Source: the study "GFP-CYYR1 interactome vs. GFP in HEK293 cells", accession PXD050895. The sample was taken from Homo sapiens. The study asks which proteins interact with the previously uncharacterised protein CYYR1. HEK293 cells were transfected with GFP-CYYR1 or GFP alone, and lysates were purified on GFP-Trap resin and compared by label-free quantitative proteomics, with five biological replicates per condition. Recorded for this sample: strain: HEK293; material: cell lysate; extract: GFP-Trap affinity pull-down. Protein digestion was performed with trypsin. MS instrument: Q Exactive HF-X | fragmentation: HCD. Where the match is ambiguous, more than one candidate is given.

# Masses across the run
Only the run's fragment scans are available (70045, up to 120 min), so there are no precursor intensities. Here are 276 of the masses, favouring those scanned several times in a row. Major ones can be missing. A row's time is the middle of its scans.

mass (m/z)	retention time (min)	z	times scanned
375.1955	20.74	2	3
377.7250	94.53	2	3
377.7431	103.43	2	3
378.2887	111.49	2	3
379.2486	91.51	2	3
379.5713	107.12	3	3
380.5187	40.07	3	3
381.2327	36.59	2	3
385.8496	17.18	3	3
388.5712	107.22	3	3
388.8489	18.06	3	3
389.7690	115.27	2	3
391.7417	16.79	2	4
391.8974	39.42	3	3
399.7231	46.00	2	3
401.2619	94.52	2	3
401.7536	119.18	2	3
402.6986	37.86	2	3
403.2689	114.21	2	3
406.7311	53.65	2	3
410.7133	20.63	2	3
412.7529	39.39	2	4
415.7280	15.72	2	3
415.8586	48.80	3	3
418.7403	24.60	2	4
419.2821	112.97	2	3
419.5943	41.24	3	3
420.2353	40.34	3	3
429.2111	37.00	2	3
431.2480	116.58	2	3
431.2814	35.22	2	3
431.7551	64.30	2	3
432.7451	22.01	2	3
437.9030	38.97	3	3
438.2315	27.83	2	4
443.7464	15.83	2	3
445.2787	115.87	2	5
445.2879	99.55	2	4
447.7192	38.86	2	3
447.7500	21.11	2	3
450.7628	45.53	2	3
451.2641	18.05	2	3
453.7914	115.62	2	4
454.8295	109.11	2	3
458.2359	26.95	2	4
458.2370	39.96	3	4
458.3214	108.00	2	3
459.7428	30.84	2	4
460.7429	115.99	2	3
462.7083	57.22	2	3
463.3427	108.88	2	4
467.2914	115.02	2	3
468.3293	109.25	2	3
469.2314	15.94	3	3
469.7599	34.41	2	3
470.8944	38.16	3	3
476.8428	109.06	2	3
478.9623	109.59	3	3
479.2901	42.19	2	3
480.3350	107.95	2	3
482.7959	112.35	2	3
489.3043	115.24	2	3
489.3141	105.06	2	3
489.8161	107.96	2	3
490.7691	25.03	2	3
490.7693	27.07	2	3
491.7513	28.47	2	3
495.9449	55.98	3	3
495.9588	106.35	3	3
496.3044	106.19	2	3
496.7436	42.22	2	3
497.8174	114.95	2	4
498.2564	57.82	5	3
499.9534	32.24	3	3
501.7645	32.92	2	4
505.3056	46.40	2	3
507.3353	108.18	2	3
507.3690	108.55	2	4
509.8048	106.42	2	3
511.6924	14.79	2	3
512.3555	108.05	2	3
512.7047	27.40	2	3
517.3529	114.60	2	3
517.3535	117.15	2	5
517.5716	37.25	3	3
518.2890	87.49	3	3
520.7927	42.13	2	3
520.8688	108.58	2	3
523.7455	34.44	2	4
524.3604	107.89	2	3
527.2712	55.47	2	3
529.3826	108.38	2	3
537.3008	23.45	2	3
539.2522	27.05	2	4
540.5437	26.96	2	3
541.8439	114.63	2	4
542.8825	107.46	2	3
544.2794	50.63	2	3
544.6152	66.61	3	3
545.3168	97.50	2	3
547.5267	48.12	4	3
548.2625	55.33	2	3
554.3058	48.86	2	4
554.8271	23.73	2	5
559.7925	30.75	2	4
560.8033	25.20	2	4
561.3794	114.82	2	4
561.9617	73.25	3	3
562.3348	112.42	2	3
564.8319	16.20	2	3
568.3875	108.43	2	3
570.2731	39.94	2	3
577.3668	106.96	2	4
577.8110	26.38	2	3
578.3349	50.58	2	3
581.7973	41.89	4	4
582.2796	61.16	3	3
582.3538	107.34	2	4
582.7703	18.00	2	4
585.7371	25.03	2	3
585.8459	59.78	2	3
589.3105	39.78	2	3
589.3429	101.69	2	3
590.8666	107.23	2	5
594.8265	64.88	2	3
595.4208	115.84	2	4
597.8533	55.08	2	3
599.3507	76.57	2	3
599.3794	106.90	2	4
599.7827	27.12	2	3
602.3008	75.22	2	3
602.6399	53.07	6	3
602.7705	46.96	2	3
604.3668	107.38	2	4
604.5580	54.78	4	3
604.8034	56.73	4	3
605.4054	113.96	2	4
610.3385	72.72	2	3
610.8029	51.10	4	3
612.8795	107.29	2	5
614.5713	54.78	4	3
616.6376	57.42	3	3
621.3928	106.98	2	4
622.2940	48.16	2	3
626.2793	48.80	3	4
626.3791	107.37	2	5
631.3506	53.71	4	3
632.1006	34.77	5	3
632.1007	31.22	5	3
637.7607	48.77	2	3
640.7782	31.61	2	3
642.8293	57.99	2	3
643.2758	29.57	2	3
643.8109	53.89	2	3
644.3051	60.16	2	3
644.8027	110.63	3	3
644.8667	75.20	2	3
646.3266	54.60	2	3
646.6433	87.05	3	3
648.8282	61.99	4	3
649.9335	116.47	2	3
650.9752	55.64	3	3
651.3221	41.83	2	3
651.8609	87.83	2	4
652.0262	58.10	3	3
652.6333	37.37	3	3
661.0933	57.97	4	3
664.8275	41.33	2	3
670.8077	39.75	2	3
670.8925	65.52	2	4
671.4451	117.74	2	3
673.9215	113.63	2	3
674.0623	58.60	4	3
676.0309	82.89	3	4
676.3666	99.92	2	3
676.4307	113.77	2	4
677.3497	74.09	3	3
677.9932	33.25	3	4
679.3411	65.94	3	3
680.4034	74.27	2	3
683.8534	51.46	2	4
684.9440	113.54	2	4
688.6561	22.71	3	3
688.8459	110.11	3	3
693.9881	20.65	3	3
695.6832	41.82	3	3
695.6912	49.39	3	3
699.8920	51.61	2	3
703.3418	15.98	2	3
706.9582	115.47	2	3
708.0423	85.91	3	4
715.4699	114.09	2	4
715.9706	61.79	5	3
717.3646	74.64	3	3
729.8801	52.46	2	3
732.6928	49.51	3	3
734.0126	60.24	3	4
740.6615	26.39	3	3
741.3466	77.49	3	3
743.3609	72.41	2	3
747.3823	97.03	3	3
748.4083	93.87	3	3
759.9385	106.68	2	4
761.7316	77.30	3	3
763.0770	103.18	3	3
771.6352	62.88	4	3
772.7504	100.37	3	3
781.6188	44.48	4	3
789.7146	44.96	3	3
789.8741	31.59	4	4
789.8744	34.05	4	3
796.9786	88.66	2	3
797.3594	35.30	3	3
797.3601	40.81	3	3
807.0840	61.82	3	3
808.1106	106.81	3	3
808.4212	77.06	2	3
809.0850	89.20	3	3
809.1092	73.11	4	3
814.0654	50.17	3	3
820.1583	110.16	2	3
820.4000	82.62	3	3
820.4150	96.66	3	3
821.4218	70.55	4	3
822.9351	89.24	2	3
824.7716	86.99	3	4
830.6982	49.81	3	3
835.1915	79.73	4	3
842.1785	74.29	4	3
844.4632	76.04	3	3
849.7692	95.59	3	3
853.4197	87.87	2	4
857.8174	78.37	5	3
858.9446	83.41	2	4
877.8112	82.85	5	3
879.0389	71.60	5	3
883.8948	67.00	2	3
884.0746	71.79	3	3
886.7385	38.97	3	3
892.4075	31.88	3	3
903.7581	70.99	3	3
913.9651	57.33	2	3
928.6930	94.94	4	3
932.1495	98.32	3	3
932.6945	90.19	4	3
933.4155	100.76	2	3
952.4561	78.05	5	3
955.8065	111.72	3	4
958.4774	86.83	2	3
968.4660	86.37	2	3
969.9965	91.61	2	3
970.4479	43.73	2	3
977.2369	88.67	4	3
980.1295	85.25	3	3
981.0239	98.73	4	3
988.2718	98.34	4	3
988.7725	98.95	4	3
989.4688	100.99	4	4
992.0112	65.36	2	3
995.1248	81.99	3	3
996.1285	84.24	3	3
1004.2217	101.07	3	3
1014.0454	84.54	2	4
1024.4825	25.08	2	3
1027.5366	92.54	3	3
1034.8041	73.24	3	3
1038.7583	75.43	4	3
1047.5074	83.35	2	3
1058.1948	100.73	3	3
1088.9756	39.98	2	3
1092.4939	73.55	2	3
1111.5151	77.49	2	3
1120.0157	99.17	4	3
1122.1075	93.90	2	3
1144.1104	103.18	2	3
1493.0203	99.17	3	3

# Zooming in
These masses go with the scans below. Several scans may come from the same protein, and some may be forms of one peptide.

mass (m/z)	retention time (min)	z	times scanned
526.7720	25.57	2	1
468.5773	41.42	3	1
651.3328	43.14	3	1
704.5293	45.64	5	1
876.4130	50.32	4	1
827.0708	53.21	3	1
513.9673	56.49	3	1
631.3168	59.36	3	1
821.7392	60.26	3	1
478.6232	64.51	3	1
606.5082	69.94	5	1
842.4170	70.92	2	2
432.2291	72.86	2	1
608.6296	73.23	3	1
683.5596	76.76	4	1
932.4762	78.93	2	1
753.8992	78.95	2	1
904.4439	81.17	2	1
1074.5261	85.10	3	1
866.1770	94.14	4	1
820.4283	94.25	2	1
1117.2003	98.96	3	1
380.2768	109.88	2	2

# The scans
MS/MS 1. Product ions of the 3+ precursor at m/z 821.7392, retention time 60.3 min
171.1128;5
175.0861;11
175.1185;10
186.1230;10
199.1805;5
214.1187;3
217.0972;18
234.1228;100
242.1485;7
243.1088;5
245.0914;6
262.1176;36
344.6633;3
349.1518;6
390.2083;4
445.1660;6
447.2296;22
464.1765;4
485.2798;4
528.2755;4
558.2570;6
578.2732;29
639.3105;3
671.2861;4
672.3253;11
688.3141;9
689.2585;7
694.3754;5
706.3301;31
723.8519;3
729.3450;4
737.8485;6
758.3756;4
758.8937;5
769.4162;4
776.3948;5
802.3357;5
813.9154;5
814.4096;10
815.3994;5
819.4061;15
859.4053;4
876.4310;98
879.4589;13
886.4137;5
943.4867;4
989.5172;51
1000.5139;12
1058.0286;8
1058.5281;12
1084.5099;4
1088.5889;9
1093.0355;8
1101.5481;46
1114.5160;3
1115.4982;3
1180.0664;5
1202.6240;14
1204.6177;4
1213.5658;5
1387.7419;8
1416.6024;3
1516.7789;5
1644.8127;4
Assignments: a2 at 234.1228, y8 at 876.4310, y9 at 989.5172, y20++ at 1101.5481, b2 at 262.1176, y6 at 706.3301, y5 at 578.2732, y4 at 447.2296, y7 at 819.4061, y11 at 1202.6240, y18++ at 1000.5139, y19++ iso1 at 1058.5281, y1 at 175.1185, GK internal at 186.1230, y15-NH3++ at 814.4096, y10 at 1088.5889, b12++ at 688.3141, y19++ at 1058.0286, y20-NH3++ at 1093.0355, y13 at 1387.7419, QL internal at 242.1485, b6-NH3 at 689.2585, b13++ at 737.8485, b2-NH3 at 245.0914, SDNQ internal at 445.1660, b3 at 349.1518, y13++ at 694.3754, y14 at 1516.7789, y15-H2O++ at 813.9154, IG internal at 171.1128, y14++ at 758.8937, NQ internal at 243.1088, b7-NH3 at 802.3357, y8-NH3 at 859.4053, b17++ at 943.4867, b15 at 1644.8127, b13-NH3++ at 729.3450, b4 at 464.1765, y3 at 390.2083, y6-H2O++ at 344.6633, NV internal at 214.1187
Suggested sequence: NFSDNQLQEGKNVIGLQMGTNR [99%]
Protein: Transgelin-2 (TAGLN2, P37802)

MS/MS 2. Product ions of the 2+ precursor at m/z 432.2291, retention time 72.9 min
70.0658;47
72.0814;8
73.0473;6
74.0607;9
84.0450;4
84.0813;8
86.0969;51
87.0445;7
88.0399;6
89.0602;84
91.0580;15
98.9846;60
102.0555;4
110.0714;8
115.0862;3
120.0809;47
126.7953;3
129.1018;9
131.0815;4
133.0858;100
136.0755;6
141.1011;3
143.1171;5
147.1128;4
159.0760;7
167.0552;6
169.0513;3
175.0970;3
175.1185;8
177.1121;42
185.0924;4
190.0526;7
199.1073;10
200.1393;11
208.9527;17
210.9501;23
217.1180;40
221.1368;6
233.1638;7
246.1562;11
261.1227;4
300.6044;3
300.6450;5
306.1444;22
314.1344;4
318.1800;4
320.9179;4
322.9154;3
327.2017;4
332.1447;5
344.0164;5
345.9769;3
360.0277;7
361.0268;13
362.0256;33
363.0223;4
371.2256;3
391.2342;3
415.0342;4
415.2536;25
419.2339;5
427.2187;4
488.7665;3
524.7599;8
Assignments: nothing assigned
Suggested sequence: no reliable match

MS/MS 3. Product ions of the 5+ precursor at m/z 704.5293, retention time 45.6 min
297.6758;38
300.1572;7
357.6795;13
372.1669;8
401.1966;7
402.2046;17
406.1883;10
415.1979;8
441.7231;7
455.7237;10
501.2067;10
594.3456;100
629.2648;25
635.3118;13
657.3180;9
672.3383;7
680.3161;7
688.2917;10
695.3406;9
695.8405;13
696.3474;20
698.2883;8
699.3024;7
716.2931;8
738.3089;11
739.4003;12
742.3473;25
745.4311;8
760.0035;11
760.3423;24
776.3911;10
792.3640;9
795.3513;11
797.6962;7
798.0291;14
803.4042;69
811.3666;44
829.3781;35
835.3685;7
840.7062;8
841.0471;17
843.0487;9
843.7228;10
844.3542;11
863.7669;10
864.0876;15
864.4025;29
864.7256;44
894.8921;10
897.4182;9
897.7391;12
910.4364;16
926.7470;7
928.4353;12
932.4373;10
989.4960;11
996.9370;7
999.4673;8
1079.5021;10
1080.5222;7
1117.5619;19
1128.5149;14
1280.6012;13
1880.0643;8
Assignments: y5 at 594.3456, b7-H2O at 811.3666, y5++ at 297.6758, b7 at 829.3781, y23+++ at 864.4025, b6 at 742.3473, b5 at 629.2648, y20+++ iso1 at 760.3423, y22+++ iso1 at 841.0471, b8-H2O at 910.4364, b10 at 1128.5149, y21+++ iso1 at 798.0291, b8 at 928.4353, y20+++ at 760.0035, y7 at 844.3542, b4 at 501.2067, b7-H2O++ at 406.1883, b8-H2O++ at 455.7237, y24+++ at 897.4182, y11-NH3++ at 657.3180, b3 at 372.1669, y22+++ at 840.7062, b7++ at 415.1979, b9 at 999.4673, y21+++ at 797.6962
Suggested sequence: AYHEQLSVAEITNACFEPANQMVKC[+31.9898]DPRHGK [15%] or AYHEQLSVAEITNACFEPANQM[+31.9898]VKCDPRHGK [10%] or AYHEQLSVAEITNAC[+31.9898]FEPANQMVKCDPRHGK [10%]
Too few site-determining ions to place the modification firmly.
Protein: Tubulin alpha-1B chain (TUBA1B, P68363) (or a close relative), if the peptide is right

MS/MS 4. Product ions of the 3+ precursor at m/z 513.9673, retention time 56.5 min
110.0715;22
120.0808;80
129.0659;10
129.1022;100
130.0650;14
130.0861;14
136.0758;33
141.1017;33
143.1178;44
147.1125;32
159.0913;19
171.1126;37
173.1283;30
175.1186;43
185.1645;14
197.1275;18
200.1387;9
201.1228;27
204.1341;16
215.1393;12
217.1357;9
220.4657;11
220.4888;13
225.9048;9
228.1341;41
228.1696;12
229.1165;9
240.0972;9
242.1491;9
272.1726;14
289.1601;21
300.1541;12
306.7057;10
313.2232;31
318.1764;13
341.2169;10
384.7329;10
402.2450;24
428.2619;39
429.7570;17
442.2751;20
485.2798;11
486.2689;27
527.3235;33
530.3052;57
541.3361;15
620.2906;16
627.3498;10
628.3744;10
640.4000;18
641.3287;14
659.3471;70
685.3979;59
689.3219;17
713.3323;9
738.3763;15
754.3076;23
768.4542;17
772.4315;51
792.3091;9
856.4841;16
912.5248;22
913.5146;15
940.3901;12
Assignments: y5 at 659.3471, y4 at 530.3052, y6 at 772.4315, y1 at 175.1186, b5 at 527.3235, KLA internal at 313.2232, y3 at 402.2450, y2 at 289.1601, b6 at 640.4000, b7 at 768.4542, y5-H2O at 641.3287, b2 at 228.1696, LAD internal at 300.1541, b7++ at 384.7329
Suggested sequence: VKLADIQIEQLNR [99%]
Protein: Prefoldin subunit 1 (PFDN1, O60925)

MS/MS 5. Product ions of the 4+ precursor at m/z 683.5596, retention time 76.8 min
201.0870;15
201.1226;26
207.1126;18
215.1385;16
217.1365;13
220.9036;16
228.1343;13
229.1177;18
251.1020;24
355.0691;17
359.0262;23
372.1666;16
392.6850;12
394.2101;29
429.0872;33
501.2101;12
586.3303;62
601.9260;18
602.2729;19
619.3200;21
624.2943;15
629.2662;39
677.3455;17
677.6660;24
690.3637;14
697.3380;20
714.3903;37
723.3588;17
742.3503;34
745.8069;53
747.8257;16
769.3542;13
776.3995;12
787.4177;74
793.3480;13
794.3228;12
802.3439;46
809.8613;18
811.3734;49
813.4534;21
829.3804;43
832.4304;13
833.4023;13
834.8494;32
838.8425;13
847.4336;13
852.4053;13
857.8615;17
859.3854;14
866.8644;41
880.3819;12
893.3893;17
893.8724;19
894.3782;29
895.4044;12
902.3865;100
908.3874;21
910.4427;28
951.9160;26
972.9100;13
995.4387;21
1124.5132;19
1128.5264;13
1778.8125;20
Assignments: nothing assigned
Suggested sequence: no confident match

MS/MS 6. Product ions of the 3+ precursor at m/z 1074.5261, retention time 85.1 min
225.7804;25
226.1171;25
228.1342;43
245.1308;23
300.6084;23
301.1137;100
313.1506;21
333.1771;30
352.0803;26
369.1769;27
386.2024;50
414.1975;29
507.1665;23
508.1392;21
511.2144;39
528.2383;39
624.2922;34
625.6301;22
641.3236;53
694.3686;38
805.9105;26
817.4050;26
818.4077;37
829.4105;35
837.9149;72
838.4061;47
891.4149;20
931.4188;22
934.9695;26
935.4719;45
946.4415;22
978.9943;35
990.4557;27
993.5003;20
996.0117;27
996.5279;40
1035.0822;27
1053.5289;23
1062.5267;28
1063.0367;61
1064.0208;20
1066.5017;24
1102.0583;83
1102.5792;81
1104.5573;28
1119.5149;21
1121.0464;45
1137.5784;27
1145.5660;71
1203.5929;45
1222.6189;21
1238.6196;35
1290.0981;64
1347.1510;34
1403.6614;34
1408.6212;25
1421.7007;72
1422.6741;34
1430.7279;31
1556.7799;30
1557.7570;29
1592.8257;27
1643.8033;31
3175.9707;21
Assignments: b3 at 301.1137, y21++ at 1102.0583, y13 at 1421.7007, y22++ at 1145.5660, y24++ at 1290.0981, b6 at 641.3236, a4 at 386.2024, AVG internal at 228.1342, b5-NH3 at 511.2144, b5 at 528.2383, y6 at 694.3686, y23++ at 1238.6196, y26++ at 1403.6614, b6-NH3 at 624.2922, y3 at 333.1771, b4 at 414.1975, y10-H2O at 1104.5573, y19++ at 996.0117, y20++ at 1053.5289
Suggested sequence: GENINICWSPDGQTIAVGNKDDVVTFIDAK isolated at M+2 [90%]
Protein: THO complex subunit 3 (THOC3, Q96J01)

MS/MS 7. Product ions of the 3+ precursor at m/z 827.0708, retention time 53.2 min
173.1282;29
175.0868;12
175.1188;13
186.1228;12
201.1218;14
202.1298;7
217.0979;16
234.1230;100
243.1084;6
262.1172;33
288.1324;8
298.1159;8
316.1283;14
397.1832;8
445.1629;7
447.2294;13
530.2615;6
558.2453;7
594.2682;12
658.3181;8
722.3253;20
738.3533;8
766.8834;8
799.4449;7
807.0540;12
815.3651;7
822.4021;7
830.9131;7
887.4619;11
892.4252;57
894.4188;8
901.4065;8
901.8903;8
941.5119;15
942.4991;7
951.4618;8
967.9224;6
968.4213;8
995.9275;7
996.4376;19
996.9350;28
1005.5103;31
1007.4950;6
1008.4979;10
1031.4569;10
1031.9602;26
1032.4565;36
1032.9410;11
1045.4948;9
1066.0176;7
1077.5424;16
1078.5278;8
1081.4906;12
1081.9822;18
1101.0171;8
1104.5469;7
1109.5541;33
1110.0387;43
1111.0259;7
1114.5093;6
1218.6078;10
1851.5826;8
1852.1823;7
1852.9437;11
Against scan 1, this peptide measures about 15.99 Da heavier. The peaks in common include scan 1's b2, y1 and y4. Moved by the same mass: scan 1's y5 to 594.2682, y6 to 722.3253, y8 to 892.4252, y9 to 1005.5103, y11 to 1218.6078.
Assignments: a2 at 234.1230, y8 at 892.4252, b2 at 262.1172, y20++ at 1109.5541, y9 at 1005.5103, y6 at 722.3253, y20-CH4SO++ at 1077.5424, y9-CH4SO at 941.5119, y4 at 447.2294, y1 at 175.1188, GK internal at 186.1228, y5 at 594.2682, y16++ at 887.4619, b18-NH3++ at 1008.4979, y11 at 1218.6078, b19++ at 1045.4948, y6-CH4SO at 658.3181, y20-NH3++ at 1101.0171, y14++ at 766.8834, y15++ at 830.9131, y17-H2O++ at 942.4991, SDNQ internal at 445.1629, y15-NH3++ at 822.4021, y19++ at 1066.0176, NQ internal at 243.1084, y5-CH4SO at 530.2615
Suggested sequence: NFSDNQLQEGKNVIGLQM[+15.9949]GTNR [99%]
Protein: Transgelin-2 (TAGLN2, P37802)

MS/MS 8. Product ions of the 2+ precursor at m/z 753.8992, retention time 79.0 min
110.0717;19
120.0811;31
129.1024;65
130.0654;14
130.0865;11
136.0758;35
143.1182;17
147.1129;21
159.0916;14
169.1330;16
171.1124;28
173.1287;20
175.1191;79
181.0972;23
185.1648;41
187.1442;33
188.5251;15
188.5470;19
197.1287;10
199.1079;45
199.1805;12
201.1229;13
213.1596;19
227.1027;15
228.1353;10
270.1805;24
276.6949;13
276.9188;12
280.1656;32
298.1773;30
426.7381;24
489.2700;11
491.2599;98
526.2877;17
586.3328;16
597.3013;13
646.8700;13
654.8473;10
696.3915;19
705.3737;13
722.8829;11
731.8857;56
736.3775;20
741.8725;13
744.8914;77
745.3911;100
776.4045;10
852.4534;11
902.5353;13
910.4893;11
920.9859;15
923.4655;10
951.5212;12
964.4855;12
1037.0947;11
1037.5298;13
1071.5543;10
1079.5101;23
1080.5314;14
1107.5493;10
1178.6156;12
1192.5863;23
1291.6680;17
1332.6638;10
Assignments: precursor-NH3++ at 745.3911, y8++ at 491.2599, y1 at 175.1191, precursor-H2O++ at 744.8914, b2 at 199.1079, VI-CO internal at 185.1648, Imm-Y at 136.0758, b3-H2O at 280.1656, b3 at 298.1773, a2 at 171.1124, y7++ at 426.7381, a3 at 270.1805, b2-H2O at 181.0972, y9-NH3 at 1079.5101, y10-NH3 at 1192.5863, TV-CO internal at 173.1287, VI internal at 213.1596, y11-NH3 at 1291.6680, b5 at 526.2877, y5 at 597.3013, y12++ at 705.3737, TV internal at 201.1229, y8-NH3 at 964.4855, b8 at 910.4893, y11++ at 654.8473
Suggested sequence: PTVIDEVRTGTYR [99%]
Protein: Tubulin alpha-1B chain (TUBA1B, P68363) (or a close relative)

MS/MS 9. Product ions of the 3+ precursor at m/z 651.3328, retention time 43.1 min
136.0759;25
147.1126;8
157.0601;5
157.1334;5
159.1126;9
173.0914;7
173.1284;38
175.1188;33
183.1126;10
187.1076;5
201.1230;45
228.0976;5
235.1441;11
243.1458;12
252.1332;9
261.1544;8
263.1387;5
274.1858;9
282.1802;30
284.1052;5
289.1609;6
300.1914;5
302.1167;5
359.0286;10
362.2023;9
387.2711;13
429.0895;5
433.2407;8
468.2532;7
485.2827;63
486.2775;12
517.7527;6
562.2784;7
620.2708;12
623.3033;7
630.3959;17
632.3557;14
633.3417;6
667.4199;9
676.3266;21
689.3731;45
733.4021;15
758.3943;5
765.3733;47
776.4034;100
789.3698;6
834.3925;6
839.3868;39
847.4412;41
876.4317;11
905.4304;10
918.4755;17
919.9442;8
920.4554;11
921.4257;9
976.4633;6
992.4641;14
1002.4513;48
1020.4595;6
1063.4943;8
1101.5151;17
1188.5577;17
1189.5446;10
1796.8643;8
Assignments: nothing assigned
Suggested sequence: no reliable match
Seems to contain ions of: ISVYYNEATGGK/2 at m/z 651.32, with y1 at 147.1126, b2 at 201.1230, y3 at 261.1544, b3 at 300.1914, y4 at 362.2023, y5 at 433.2407, y7 at 676.3266, y8 at 839.3868, y9 at 1002.4513, y10 at 1101.5151, y11 at 1188.5577

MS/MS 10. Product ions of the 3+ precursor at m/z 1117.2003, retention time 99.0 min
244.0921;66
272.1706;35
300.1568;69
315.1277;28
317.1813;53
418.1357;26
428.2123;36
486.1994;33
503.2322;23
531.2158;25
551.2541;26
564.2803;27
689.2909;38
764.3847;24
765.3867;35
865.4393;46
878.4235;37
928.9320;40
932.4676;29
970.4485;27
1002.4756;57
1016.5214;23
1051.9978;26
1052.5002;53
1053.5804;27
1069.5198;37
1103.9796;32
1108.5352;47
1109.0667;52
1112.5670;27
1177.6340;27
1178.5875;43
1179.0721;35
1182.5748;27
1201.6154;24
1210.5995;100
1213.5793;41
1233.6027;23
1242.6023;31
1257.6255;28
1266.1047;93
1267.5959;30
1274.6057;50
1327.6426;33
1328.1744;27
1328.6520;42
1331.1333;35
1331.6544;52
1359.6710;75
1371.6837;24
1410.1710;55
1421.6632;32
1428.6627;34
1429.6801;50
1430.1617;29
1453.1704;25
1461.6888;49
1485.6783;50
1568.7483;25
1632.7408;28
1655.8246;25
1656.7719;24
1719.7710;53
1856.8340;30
Assignments: y23++ at 1210.5995, y24-NH3++ at 1266.1047, y26++ at 1359.6710, b3 at 300.1568, DQ internal at 244.0921, y19++ at 1002.4756, y27++ at 1410.1710, y17 at 1719.7710, y9-NH3 at 1052.5002, y15 at 1485.6783, y24++ at 1274.6057, y28++ at 1461.6888, y21++ at 1108.5352, y7 at 865.4393, y23-CH4SO++ at 1178.5875, b13-H2O at 1328.6520, y11 at 1213.5793, y18++ at 928.9320, b7 at 689.2909, y9 at 1069.5198, b4 at 428.2123, y25++ at 1331.1333, y14 at 1428.6627, y24-CH4SO++ at 1242.6023, y18 at 1856.8340, ADQ internal at 315.1277, y16 at 1632.7408, b10-NH3 at 970.4485, y4 at 564.2803, y20++ at 1051.9978, ADQC internal at 418.1357, y28-NH3++ at 1453.1704, b5 at 531.2158, y6 at 764.3847, y13 at 1371.6837
Suggested sequence: LADQCTGLQGFLVFHSFGGGTGSGFTSLLM[+15.9949]ER [99%]
Protein: Tubulin alpha-1B chain (TUBA1B, P68363) (or a close relative)

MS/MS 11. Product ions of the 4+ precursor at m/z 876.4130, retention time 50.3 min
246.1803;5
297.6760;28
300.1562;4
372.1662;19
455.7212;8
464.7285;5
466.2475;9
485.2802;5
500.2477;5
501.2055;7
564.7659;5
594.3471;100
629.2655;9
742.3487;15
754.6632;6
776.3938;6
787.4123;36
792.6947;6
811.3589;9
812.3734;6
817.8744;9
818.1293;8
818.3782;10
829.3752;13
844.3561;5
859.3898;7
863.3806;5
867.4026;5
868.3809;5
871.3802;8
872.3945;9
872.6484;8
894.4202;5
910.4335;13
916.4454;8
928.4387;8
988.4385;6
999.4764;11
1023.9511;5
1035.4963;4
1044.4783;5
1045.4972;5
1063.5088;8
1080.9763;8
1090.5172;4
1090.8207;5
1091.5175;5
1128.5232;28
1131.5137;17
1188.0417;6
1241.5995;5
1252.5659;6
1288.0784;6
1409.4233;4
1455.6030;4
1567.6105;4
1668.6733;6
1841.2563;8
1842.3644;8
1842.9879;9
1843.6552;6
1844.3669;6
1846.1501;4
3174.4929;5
Assignments: y5 at 594.3471, y5++ at 297.6760, b10 at 1128.5232, b3 at 372.1662, y20++ at 1131.5137, b6 at 742.3487, b8-H2O at 910.4335, b7 at 829.3752, b9 at 999.4764, y29++++ iso2 at 818.3782, b7-H2O at 811.3589, b5 at 629.2655, y29++++ at 817.8744, y29++++ iso1 at 818.1293, b8 at 928.4387, y19++ at 1080.9763, b8-H2O++ at 455.7212, b4 at 501.2055, y21++ at 1188.0417, y20+++ at 754.6632, y22++ at 1252.5659, y23++ at 1288.0784, y7 at 812.3734, y17++ at 988.4385, b11 at 1241.5995, b10++ at 564.7659, b9++ at 500.2477, y28+++ at 1044.4783, b8++ at 464.7285, y18++ at 1023.9511
Suggested sequence: AYHEQLSVAEITNACFEPANQM[+15.9949]VKCDPRHGK [90%]
Protein: Tubulin alpha-1B chain (TUBA1B, P68363) (or a close relative)

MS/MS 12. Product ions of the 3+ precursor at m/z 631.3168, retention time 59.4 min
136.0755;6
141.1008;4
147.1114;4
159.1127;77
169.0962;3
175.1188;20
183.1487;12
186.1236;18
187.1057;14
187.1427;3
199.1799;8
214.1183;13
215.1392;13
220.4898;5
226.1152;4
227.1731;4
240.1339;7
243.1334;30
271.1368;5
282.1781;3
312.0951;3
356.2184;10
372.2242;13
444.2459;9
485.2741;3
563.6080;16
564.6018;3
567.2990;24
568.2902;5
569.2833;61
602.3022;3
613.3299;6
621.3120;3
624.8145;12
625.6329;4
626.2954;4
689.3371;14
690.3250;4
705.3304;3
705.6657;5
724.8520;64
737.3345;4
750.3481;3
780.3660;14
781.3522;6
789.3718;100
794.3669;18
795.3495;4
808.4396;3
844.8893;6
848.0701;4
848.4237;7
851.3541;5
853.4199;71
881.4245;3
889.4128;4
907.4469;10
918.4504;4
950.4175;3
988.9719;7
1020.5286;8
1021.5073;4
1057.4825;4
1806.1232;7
Assignments: y13++ at 789.3718, a2 at 159.1127, y14++ at 853.4199, y12++ at 724.8520, y14+++ at 569.2833, y9++ at 567.2990, y1 at 175.1188, b2 at 187.1057, y13-H2O++ at 780.3660, y11++ at 689.3371, y10++ at 624.8145, b4 at 444.2459, precursor-NH3+++ at 625.6329, y5 at 621.3120, b2-H2O at 169.0962, y15+++ at 602.3022
Suggested sequence: SVKEAEDNIREMLMAR [99%]
Protein: Prefoldin subunit 1 (PFDN1, O60925)

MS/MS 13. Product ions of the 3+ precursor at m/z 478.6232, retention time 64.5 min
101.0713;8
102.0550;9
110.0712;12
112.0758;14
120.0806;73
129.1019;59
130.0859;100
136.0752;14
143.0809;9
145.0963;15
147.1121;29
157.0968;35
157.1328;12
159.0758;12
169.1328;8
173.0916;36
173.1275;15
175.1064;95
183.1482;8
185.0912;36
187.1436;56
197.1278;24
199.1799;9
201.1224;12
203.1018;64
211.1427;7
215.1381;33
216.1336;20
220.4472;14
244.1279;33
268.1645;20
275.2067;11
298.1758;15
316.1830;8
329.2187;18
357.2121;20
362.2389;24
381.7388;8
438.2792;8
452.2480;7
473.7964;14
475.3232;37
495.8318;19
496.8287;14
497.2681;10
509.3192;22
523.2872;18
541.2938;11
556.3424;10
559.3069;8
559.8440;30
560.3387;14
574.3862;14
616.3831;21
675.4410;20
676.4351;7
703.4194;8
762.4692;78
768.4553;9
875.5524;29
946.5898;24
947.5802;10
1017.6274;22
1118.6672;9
Assignments: nothing assigned
Suggested sequence: no reliable match

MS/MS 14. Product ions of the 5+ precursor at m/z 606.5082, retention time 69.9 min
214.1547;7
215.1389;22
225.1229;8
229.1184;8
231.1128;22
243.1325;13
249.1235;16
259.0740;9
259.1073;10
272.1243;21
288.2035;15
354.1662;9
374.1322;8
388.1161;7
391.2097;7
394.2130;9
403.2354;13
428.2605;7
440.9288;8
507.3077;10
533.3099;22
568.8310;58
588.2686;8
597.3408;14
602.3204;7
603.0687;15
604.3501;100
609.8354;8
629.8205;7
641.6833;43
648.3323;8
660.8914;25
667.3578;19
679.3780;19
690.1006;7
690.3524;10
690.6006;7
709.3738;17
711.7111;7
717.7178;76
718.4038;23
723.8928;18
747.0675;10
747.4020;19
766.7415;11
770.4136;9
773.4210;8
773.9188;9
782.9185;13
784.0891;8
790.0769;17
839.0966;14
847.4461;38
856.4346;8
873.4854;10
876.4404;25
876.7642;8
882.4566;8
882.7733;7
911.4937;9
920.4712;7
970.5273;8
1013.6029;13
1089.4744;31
Assignments: y7 at 876.4404, y4 at 533.3099, b3 at 272.1243, y6 at 747.4020, y11++ at 667.3578, y12++ at 723.8928, y20+++ at 790.0769, y18+++ at 709.3738, y21+++ at 839.0966, y19+++ at 747.0675, y15++ at 873.4854, y13++ iso1 at 773.9188, y10++ at 609.8354, y5 at 648.3323, y13++ at 773.4210
Suggested sequence: AAELEM[+15.9949]ELNEHSLVIDTLKEVDETRK [99%]
Protein: Prefoldin subunit 2 (PFDN2, Q9UHV9)

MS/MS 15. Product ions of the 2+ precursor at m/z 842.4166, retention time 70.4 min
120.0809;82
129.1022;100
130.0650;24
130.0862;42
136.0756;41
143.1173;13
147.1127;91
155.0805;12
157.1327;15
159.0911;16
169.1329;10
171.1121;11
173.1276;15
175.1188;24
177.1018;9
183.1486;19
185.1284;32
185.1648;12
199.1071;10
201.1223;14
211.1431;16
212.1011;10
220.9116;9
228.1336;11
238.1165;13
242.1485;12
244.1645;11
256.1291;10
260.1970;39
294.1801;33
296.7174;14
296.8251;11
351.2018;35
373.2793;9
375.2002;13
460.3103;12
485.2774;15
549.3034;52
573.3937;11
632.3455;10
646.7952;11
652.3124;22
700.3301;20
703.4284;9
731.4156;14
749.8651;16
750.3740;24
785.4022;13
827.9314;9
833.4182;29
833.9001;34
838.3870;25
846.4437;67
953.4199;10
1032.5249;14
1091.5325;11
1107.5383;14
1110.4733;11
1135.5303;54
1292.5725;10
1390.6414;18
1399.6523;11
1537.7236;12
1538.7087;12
Assignments: y1-H2O at 129.1022, y1 at 147.1127, Imm-F at 120.0809, b7 at 846.4437, b9 at 1135.5303, y5 at 549.3034, y1-NH3 at 130.0862, y3 at 351.2018, precursor-NH3++ at 833.9001, y2 at 294.1801, precursor-H2O++ at 833.4182, y7 at 838.3870, y6 at 652.3124, b12 at 1390.6414, Imm-W at 159.0911, b4 at 485.2774, SI-CO internal at 173.1276, SI internal at 201.1223, a9 at 1107.5383, b6 at 731.4156, b8 at 1032.5249, PTG-H2O internal at 238.1165, QFV internal at 375.2002, b13 at 1537.7236, IQ internal at 242.1485, PT-CO internal at 171.1121, b5 at 632.3455, PT internal at 199.1071, PTG internal at 256.1291, y8 at 953.4199
Suggested sequence: RSIQFVDWCPTGFK [99%]
Protein: Tubulin alpha-1B chain (TUBA1B, P68363) (or a close relative)

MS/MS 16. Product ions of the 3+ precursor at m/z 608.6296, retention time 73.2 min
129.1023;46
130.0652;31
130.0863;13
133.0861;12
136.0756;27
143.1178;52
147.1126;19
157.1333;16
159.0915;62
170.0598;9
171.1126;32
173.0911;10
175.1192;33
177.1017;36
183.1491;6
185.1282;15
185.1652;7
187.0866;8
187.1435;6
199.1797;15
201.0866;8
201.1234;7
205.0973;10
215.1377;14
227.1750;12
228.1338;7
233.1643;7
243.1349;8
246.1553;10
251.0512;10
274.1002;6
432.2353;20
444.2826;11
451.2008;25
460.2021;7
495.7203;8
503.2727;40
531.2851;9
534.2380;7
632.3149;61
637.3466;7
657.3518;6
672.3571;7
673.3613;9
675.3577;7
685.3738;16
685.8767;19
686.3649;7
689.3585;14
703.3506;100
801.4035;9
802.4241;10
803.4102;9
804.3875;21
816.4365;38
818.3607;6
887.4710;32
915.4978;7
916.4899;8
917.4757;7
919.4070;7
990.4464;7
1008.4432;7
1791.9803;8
Assignments: y6 at 703.3506, Imm-W at 159.0915, y5 at 632.3149, a2 at 143.1178, y4 at 503.2727, y7 at 816.4365, y1 at 175.1192, y8 at 887.4710, b2 at 171.1126, y3 at 432.2353, AI-CO internal at 157.1333, AI internal at 185.1282, TA internal at 173.0911, CM[+15.9949] internal at 251.0512, y2 at 246.1553, AE internal at 201.0866, b10-H2O at 990.4464, LS internal at 201.1234, b10 at 1008.4432, b5 at 534.2380, b9-H2O at 919.4070, b8-H2O at 818.3607
Suggested sequence: AVCM[+15.9949]LSNTTAIAEAWAR [99%]
Protein: Tubulin alpha-1B chain (TUBA1B, P68363) (or a close relative)

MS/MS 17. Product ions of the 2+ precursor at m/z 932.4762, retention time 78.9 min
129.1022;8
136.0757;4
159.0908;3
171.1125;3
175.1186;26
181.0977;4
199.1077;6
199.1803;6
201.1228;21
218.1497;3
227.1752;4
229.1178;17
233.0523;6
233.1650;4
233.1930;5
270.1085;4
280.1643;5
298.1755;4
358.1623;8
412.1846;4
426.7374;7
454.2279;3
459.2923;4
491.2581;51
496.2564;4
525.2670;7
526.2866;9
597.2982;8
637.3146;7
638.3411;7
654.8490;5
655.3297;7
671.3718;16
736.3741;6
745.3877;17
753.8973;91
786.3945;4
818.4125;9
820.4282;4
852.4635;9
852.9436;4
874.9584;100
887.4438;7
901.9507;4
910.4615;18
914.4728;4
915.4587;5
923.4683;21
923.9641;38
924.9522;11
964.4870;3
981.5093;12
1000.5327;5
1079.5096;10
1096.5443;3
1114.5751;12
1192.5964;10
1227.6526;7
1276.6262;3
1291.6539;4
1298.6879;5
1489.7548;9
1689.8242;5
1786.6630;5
Compared with scan 8, this peptide measures about 357.15 Da heavier. The peaks in common include scan 8's y1, y5, y8++ and y11++. Moved by the same mass: scan 8's b3 to 655.3297 (b6 here).
Assignments: y15++ at 874.9584, y13++ at 753.8973, y8++ at 491.2581, precursor-NH3++ at 923.9641, y1 at 175.1186, precursor-H2O++ at 923.4683, a2 at 201.1228, b2 at 229.1178, y13-NH3++ at 745.3877, y8 at 981.5093, y10-NH3 at 1192.5964, y9-NH3 at 1079.5096, PTVID internal at 526.2866, y14++ at 818.4125, y13-NH3 at 1489.7548, y7 at 852.4635, y5 at 597.2982, b3 at 358.1623, b6 at 655.3297, b6-H2O at 637.3146, y6-NH3 at 736.3741, PT internal at 199.1077, y11++ at 654.8490, PTV-H2O internal at 280.1643, b15 at 1689.8242, Imm-Y at 136.0757, y4 at 496.2564, PTV internal at 298.1755, PT-H2O internal at 181.0977, y11-NH3 at 1291.6539, y8-NH3 at 964.4870, PT-CO internal at 171.1125, y9 at 1096.5443
Suggested sequence: DLEPTVIDEVRTGTYR [99%]
Protein: Tubulin alpha-1B chain (TUBA1B, P68363) (or a close relative)

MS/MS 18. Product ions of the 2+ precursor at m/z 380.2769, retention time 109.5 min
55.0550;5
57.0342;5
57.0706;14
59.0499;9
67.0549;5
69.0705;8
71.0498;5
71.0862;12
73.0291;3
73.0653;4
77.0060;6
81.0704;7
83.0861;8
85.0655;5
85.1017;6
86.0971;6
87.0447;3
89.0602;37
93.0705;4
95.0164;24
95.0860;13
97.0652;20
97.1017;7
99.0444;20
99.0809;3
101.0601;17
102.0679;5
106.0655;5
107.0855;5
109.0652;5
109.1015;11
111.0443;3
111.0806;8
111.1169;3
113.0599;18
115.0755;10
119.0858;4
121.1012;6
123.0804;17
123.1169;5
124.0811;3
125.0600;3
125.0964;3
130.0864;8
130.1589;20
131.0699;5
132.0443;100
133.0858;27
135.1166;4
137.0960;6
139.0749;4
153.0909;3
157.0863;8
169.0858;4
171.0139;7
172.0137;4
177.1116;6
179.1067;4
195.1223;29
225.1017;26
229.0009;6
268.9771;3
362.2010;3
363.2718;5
Assignments: nothing assigned
Suggested sequence: no reliable match

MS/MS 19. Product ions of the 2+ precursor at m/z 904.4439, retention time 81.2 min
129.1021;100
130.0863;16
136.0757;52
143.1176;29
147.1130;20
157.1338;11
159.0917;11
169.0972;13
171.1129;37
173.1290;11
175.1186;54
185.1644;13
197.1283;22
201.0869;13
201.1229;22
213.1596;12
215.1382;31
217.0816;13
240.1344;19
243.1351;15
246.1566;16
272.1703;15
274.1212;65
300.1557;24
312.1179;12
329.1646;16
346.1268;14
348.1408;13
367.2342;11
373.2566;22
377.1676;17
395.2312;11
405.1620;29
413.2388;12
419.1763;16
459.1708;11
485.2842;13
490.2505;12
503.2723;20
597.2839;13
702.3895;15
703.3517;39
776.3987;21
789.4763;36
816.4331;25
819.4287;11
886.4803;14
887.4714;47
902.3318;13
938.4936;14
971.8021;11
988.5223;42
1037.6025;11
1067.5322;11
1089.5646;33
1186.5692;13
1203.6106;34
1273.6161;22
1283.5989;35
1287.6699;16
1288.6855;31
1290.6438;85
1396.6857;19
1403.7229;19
Compared with scan 16, this peptide measures about 15.99 Da lighter. The peaks in common include that scan's b2, y1, y2, y4, y6, y7 and y8.
Assignments: y12 at 1290.6438, b3 at 274.1212, y1 at 175.1186, y8 at 887.4714, y9 at 988.5223, y6 at 703.3517, b2 at 171.1129, y11 at 1203.6106, y10 at 1089.5646, b4 at 405.1620, a2 at 143.1176, y7 at 816.4331, y12-NH3 at 1273.6161, LS internal at 201.1229, y4 at 503.2723, y13 at 1403.7229, a4 at 377.1676, y2 at 246.1566, AE internal at 201.0869, CML internal at 348.1408, LS-CO internal at 173.1290, Imm-W at 159.0917
Suggested sequence: AVCMLSNTTAIAEAWAR [99%]
Protein: Tubulin alpha-1B chain (TUBA1B, P68363) (or a close relative)

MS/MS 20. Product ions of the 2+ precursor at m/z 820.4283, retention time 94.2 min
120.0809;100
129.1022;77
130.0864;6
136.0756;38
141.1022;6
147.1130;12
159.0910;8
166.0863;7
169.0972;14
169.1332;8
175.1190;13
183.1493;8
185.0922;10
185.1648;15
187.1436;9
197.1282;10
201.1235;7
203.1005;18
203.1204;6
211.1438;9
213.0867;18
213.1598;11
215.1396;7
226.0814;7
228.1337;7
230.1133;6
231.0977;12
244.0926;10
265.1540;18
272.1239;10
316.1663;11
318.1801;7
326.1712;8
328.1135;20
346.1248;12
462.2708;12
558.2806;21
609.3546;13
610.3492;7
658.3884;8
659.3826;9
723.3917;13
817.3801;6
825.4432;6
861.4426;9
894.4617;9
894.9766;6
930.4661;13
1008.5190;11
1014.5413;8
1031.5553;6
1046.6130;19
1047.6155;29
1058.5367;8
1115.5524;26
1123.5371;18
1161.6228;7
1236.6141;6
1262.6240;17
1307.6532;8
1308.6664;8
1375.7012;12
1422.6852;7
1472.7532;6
Assignments: Imm-F at 120.0809, b11 at 1115.5524, b11++ at 558.2806, y2 at 265.1540, b12 at 1262.6240, b9 at 930.4661, b13 at 1375.7012, b10 at 1058.5367, GFL internal at 318.1801, y1 at 166.0863, b8 at 817.3801
Suggested sequence: KLADQCTGLQGFLVF [99%]
Protein: Tubulin alpha-1B chain (TUBA1B, P68363) (or a close relative)

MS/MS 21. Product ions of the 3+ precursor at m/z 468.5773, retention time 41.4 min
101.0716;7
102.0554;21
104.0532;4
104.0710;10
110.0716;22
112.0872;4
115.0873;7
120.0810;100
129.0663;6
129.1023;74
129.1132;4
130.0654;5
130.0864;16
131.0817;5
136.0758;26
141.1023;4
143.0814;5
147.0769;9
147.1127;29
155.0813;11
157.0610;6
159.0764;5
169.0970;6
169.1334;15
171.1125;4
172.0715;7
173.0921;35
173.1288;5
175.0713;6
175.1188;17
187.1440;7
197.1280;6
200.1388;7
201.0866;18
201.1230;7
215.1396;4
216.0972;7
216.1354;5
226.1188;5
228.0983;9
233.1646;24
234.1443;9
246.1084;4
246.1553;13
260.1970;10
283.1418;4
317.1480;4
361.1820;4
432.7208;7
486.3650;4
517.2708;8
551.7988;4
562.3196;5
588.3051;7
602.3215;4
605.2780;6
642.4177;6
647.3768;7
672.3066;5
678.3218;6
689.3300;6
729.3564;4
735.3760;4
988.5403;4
Assignments: y1-H2O at 129.1023, a2 at 173.0921, y1 at 147.1127, Imm-Y at 136.0758, Imm-H at 110.0716, Imm-E at 102.0554, b2 at 201.0866, y1-NH3 at 130.0864, y2 at 260.1970, y3++ at 187.1440, y10++ at 602.3215, y9++ at 551.7988, y8 at 988.5403, y4 at 486.3650
Suggested sequence: AETNDSYHIILK [99%]
Protein: Alpha-globin transcription factor CP2 (TFCP2, Q12800)

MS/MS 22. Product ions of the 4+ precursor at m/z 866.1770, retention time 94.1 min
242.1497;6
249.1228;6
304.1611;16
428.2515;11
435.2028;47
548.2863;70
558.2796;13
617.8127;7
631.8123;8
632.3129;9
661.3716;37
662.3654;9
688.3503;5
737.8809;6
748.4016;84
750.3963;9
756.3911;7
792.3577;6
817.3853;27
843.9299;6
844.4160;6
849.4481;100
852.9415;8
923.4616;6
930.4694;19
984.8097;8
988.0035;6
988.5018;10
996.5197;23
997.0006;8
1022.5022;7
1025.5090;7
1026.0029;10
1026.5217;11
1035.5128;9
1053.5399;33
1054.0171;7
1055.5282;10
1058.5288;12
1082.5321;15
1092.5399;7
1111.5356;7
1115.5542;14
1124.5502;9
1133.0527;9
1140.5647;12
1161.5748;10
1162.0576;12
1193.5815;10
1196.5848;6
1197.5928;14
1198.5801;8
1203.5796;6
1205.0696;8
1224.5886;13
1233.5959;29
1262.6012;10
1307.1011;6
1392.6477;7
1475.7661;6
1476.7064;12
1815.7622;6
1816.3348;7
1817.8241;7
Compared with scan 20, this peptide measures about 1821.84 Da heavier. The peaks in common include that scan's b8, b9, b10, b11, b11++ and b12.
Assignments: y7 at 849.4481, y6 at 748.4016, y4 at 548.2863, y3 at 435.2028, y5 at 661.3716, y9 at 1053.5399, b25++ at 1233.5959, b8 at 817.3853, y8 at 996.5197, b9 at 930.4694, y2 at 304.1611, b21++ at 1082.5321, b11 at 1115.5542, y11 at 1197.5928, b11++ at 558.2796, b25-H2O++ at 1224.5886, y10 at 1140.5647, b10 at 1058.5288, b4 at 428.2515, b18-NH3++ at 988.5018, b23++ at 1161.5748, b19++ iso1 at 1026.0029, b12 at 1262.6012, y23-H2O++ at 1193.5815, b22-NH3++ at 1124.5502, b22++ at 1133.0527, b12++ iso1 at 632.3129, y9-H2O at 1035.5128, b12++ at 631.8123, b18++ at 997.0006, b24++ at 1205.0696, b28-NH3++ at 1392.6477, b20++ at 1054.0171, b19++ at 1025.5090, FT internal at 249.1228, b17++ at 923.4616, b24-NH3++ at 1196.5848, b18-H2O++ at 988.0035, LQ internal at 242.1497, b14++ at 737.8809, b13++ at 688.3503
Suggested sequence: KLADQCTGLQGFLVFHSFGGGTGSGFTSLLMER [99%]
Protein: Tubulin alpha-1B chain (TUBA1B, P68363) (or a close relative)

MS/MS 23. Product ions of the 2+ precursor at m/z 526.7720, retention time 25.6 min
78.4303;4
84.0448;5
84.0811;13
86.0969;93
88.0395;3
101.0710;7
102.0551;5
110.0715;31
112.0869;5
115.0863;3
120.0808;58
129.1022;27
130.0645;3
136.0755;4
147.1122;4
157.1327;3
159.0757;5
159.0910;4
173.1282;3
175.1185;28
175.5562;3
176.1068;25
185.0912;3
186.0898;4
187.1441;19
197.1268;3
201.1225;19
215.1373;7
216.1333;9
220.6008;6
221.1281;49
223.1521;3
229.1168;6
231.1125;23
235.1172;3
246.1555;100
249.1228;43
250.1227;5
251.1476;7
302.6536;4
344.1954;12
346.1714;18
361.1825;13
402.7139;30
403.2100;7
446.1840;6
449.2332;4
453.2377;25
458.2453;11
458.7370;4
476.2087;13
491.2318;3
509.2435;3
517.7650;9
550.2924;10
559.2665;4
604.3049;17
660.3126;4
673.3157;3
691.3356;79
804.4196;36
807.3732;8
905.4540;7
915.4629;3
Assignments: Imm-L/I at 86.0969, b6 at 691.3356, Imm-F at 120.0808, y1-H2O at 129.1022, y8++ at 453.2377, b5 at 604.3049, Imm-K-NH3 at 84.0811, y3-H2O at 344.1954, precursor-H2O++ at 517.7650, Imm-Q at 101.0710, y8 at 905.4540, Imm-Q-NH3 at 84.0448, y4 at 449.2332, y1 at 147.1122, b6-H2O at 673.3157
Suggested sequence: FNQTLSTNK [80%]
Protein: Protein ABHD18 (ABHD18, Q0P651), if the peptide is right

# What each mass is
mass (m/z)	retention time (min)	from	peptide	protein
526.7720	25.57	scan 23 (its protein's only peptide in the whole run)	FNQTLSTNK (uncertain)	ABHD18, if the peptide is right (rests on one peptide)
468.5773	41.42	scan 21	AETNDSYHIILK	TFCP2
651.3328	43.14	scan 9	not assigned	-
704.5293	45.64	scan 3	AYHEQLSVAEITNACFEPANQMVKC[+31.9898]DPRHGK (only a guess)	TUBA1B (or a close relative), if the peptide is right
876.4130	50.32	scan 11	AYHEQLSVAEITNACFEPANQM[+15.9949]VKCDPRHGK	TUBA1B (or a close relative)
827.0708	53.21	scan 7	NFSDNQLQEGKNVIGLQM[+15.9949]GTNR	TAGLN2
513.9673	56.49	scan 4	VKLADIQIEQLNR	PFDN1
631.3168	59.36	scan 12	SVKEAEDNIREMLMAR	PFDN1
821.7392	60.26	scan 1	NFSDNQLQEGKNVIGLQMGTNR	TAGLN2
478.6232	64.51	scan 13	not assigned	-
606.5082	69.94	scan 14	AAELEM[+15.9949]ELNEHSLVIDTLKEVDETRK	PFDN2
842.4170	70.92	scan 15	RSIQFVDWCPTGFK	TUBA1B (or a close relative)
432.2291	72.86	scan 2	not assigned	-
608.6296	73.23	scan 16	AVCM[+15.9949]LSNTTAIAEAWAR	TUBA1B (or a close relative)
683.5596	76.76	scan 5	not assigned	-
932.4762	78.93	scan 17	DLEPTVIDEVRTGTYR	TUBA1B (or a close relative)
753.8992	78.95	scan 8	PTVIDEVRTGTYR	TUBA1B (or a close relative)
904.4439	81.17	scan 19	AVCMLSNTTAIAEAWAR	TUBA1B (or a close relative)
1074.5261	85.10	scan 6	GENINICWSPDGQTIAVGNKDDVVTFIDAK isolated at M+2	THOC3
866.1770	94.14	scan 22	KLADQCTGLQGFLVFHSFGGGTGSGFTSLLMER	TUBA1B (or a close relative)
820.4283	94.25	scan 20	KLADQCTGLQGFLVF	TUBA1B (or a close relative)
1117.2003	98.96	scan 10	LADQCTGLQGFLVFHSFGGGTGSGFTSLLM[+15.9949]ER	TUBA1B (or a close relative)
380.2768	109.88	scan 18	not assigned	-

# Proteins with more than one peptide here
- Scans 4 and 12: 2 peptides of Prefoldin subunit 1 (PFDN1, O60925). These scans cover residues 27-39 and 104-119 of its 122 residues.
- Scans 8, 10, 11, 15, 16, 17, 19, 20 and 22: 8 peptides of Tubulin alpha-1B chain (TUBA1B, P68363). These scans cover residues 69-84, 124-156, 281-311, 339-352 and 374-390 of its 451 residues. Each could also come from a close relative. Scan 3 may belong here too.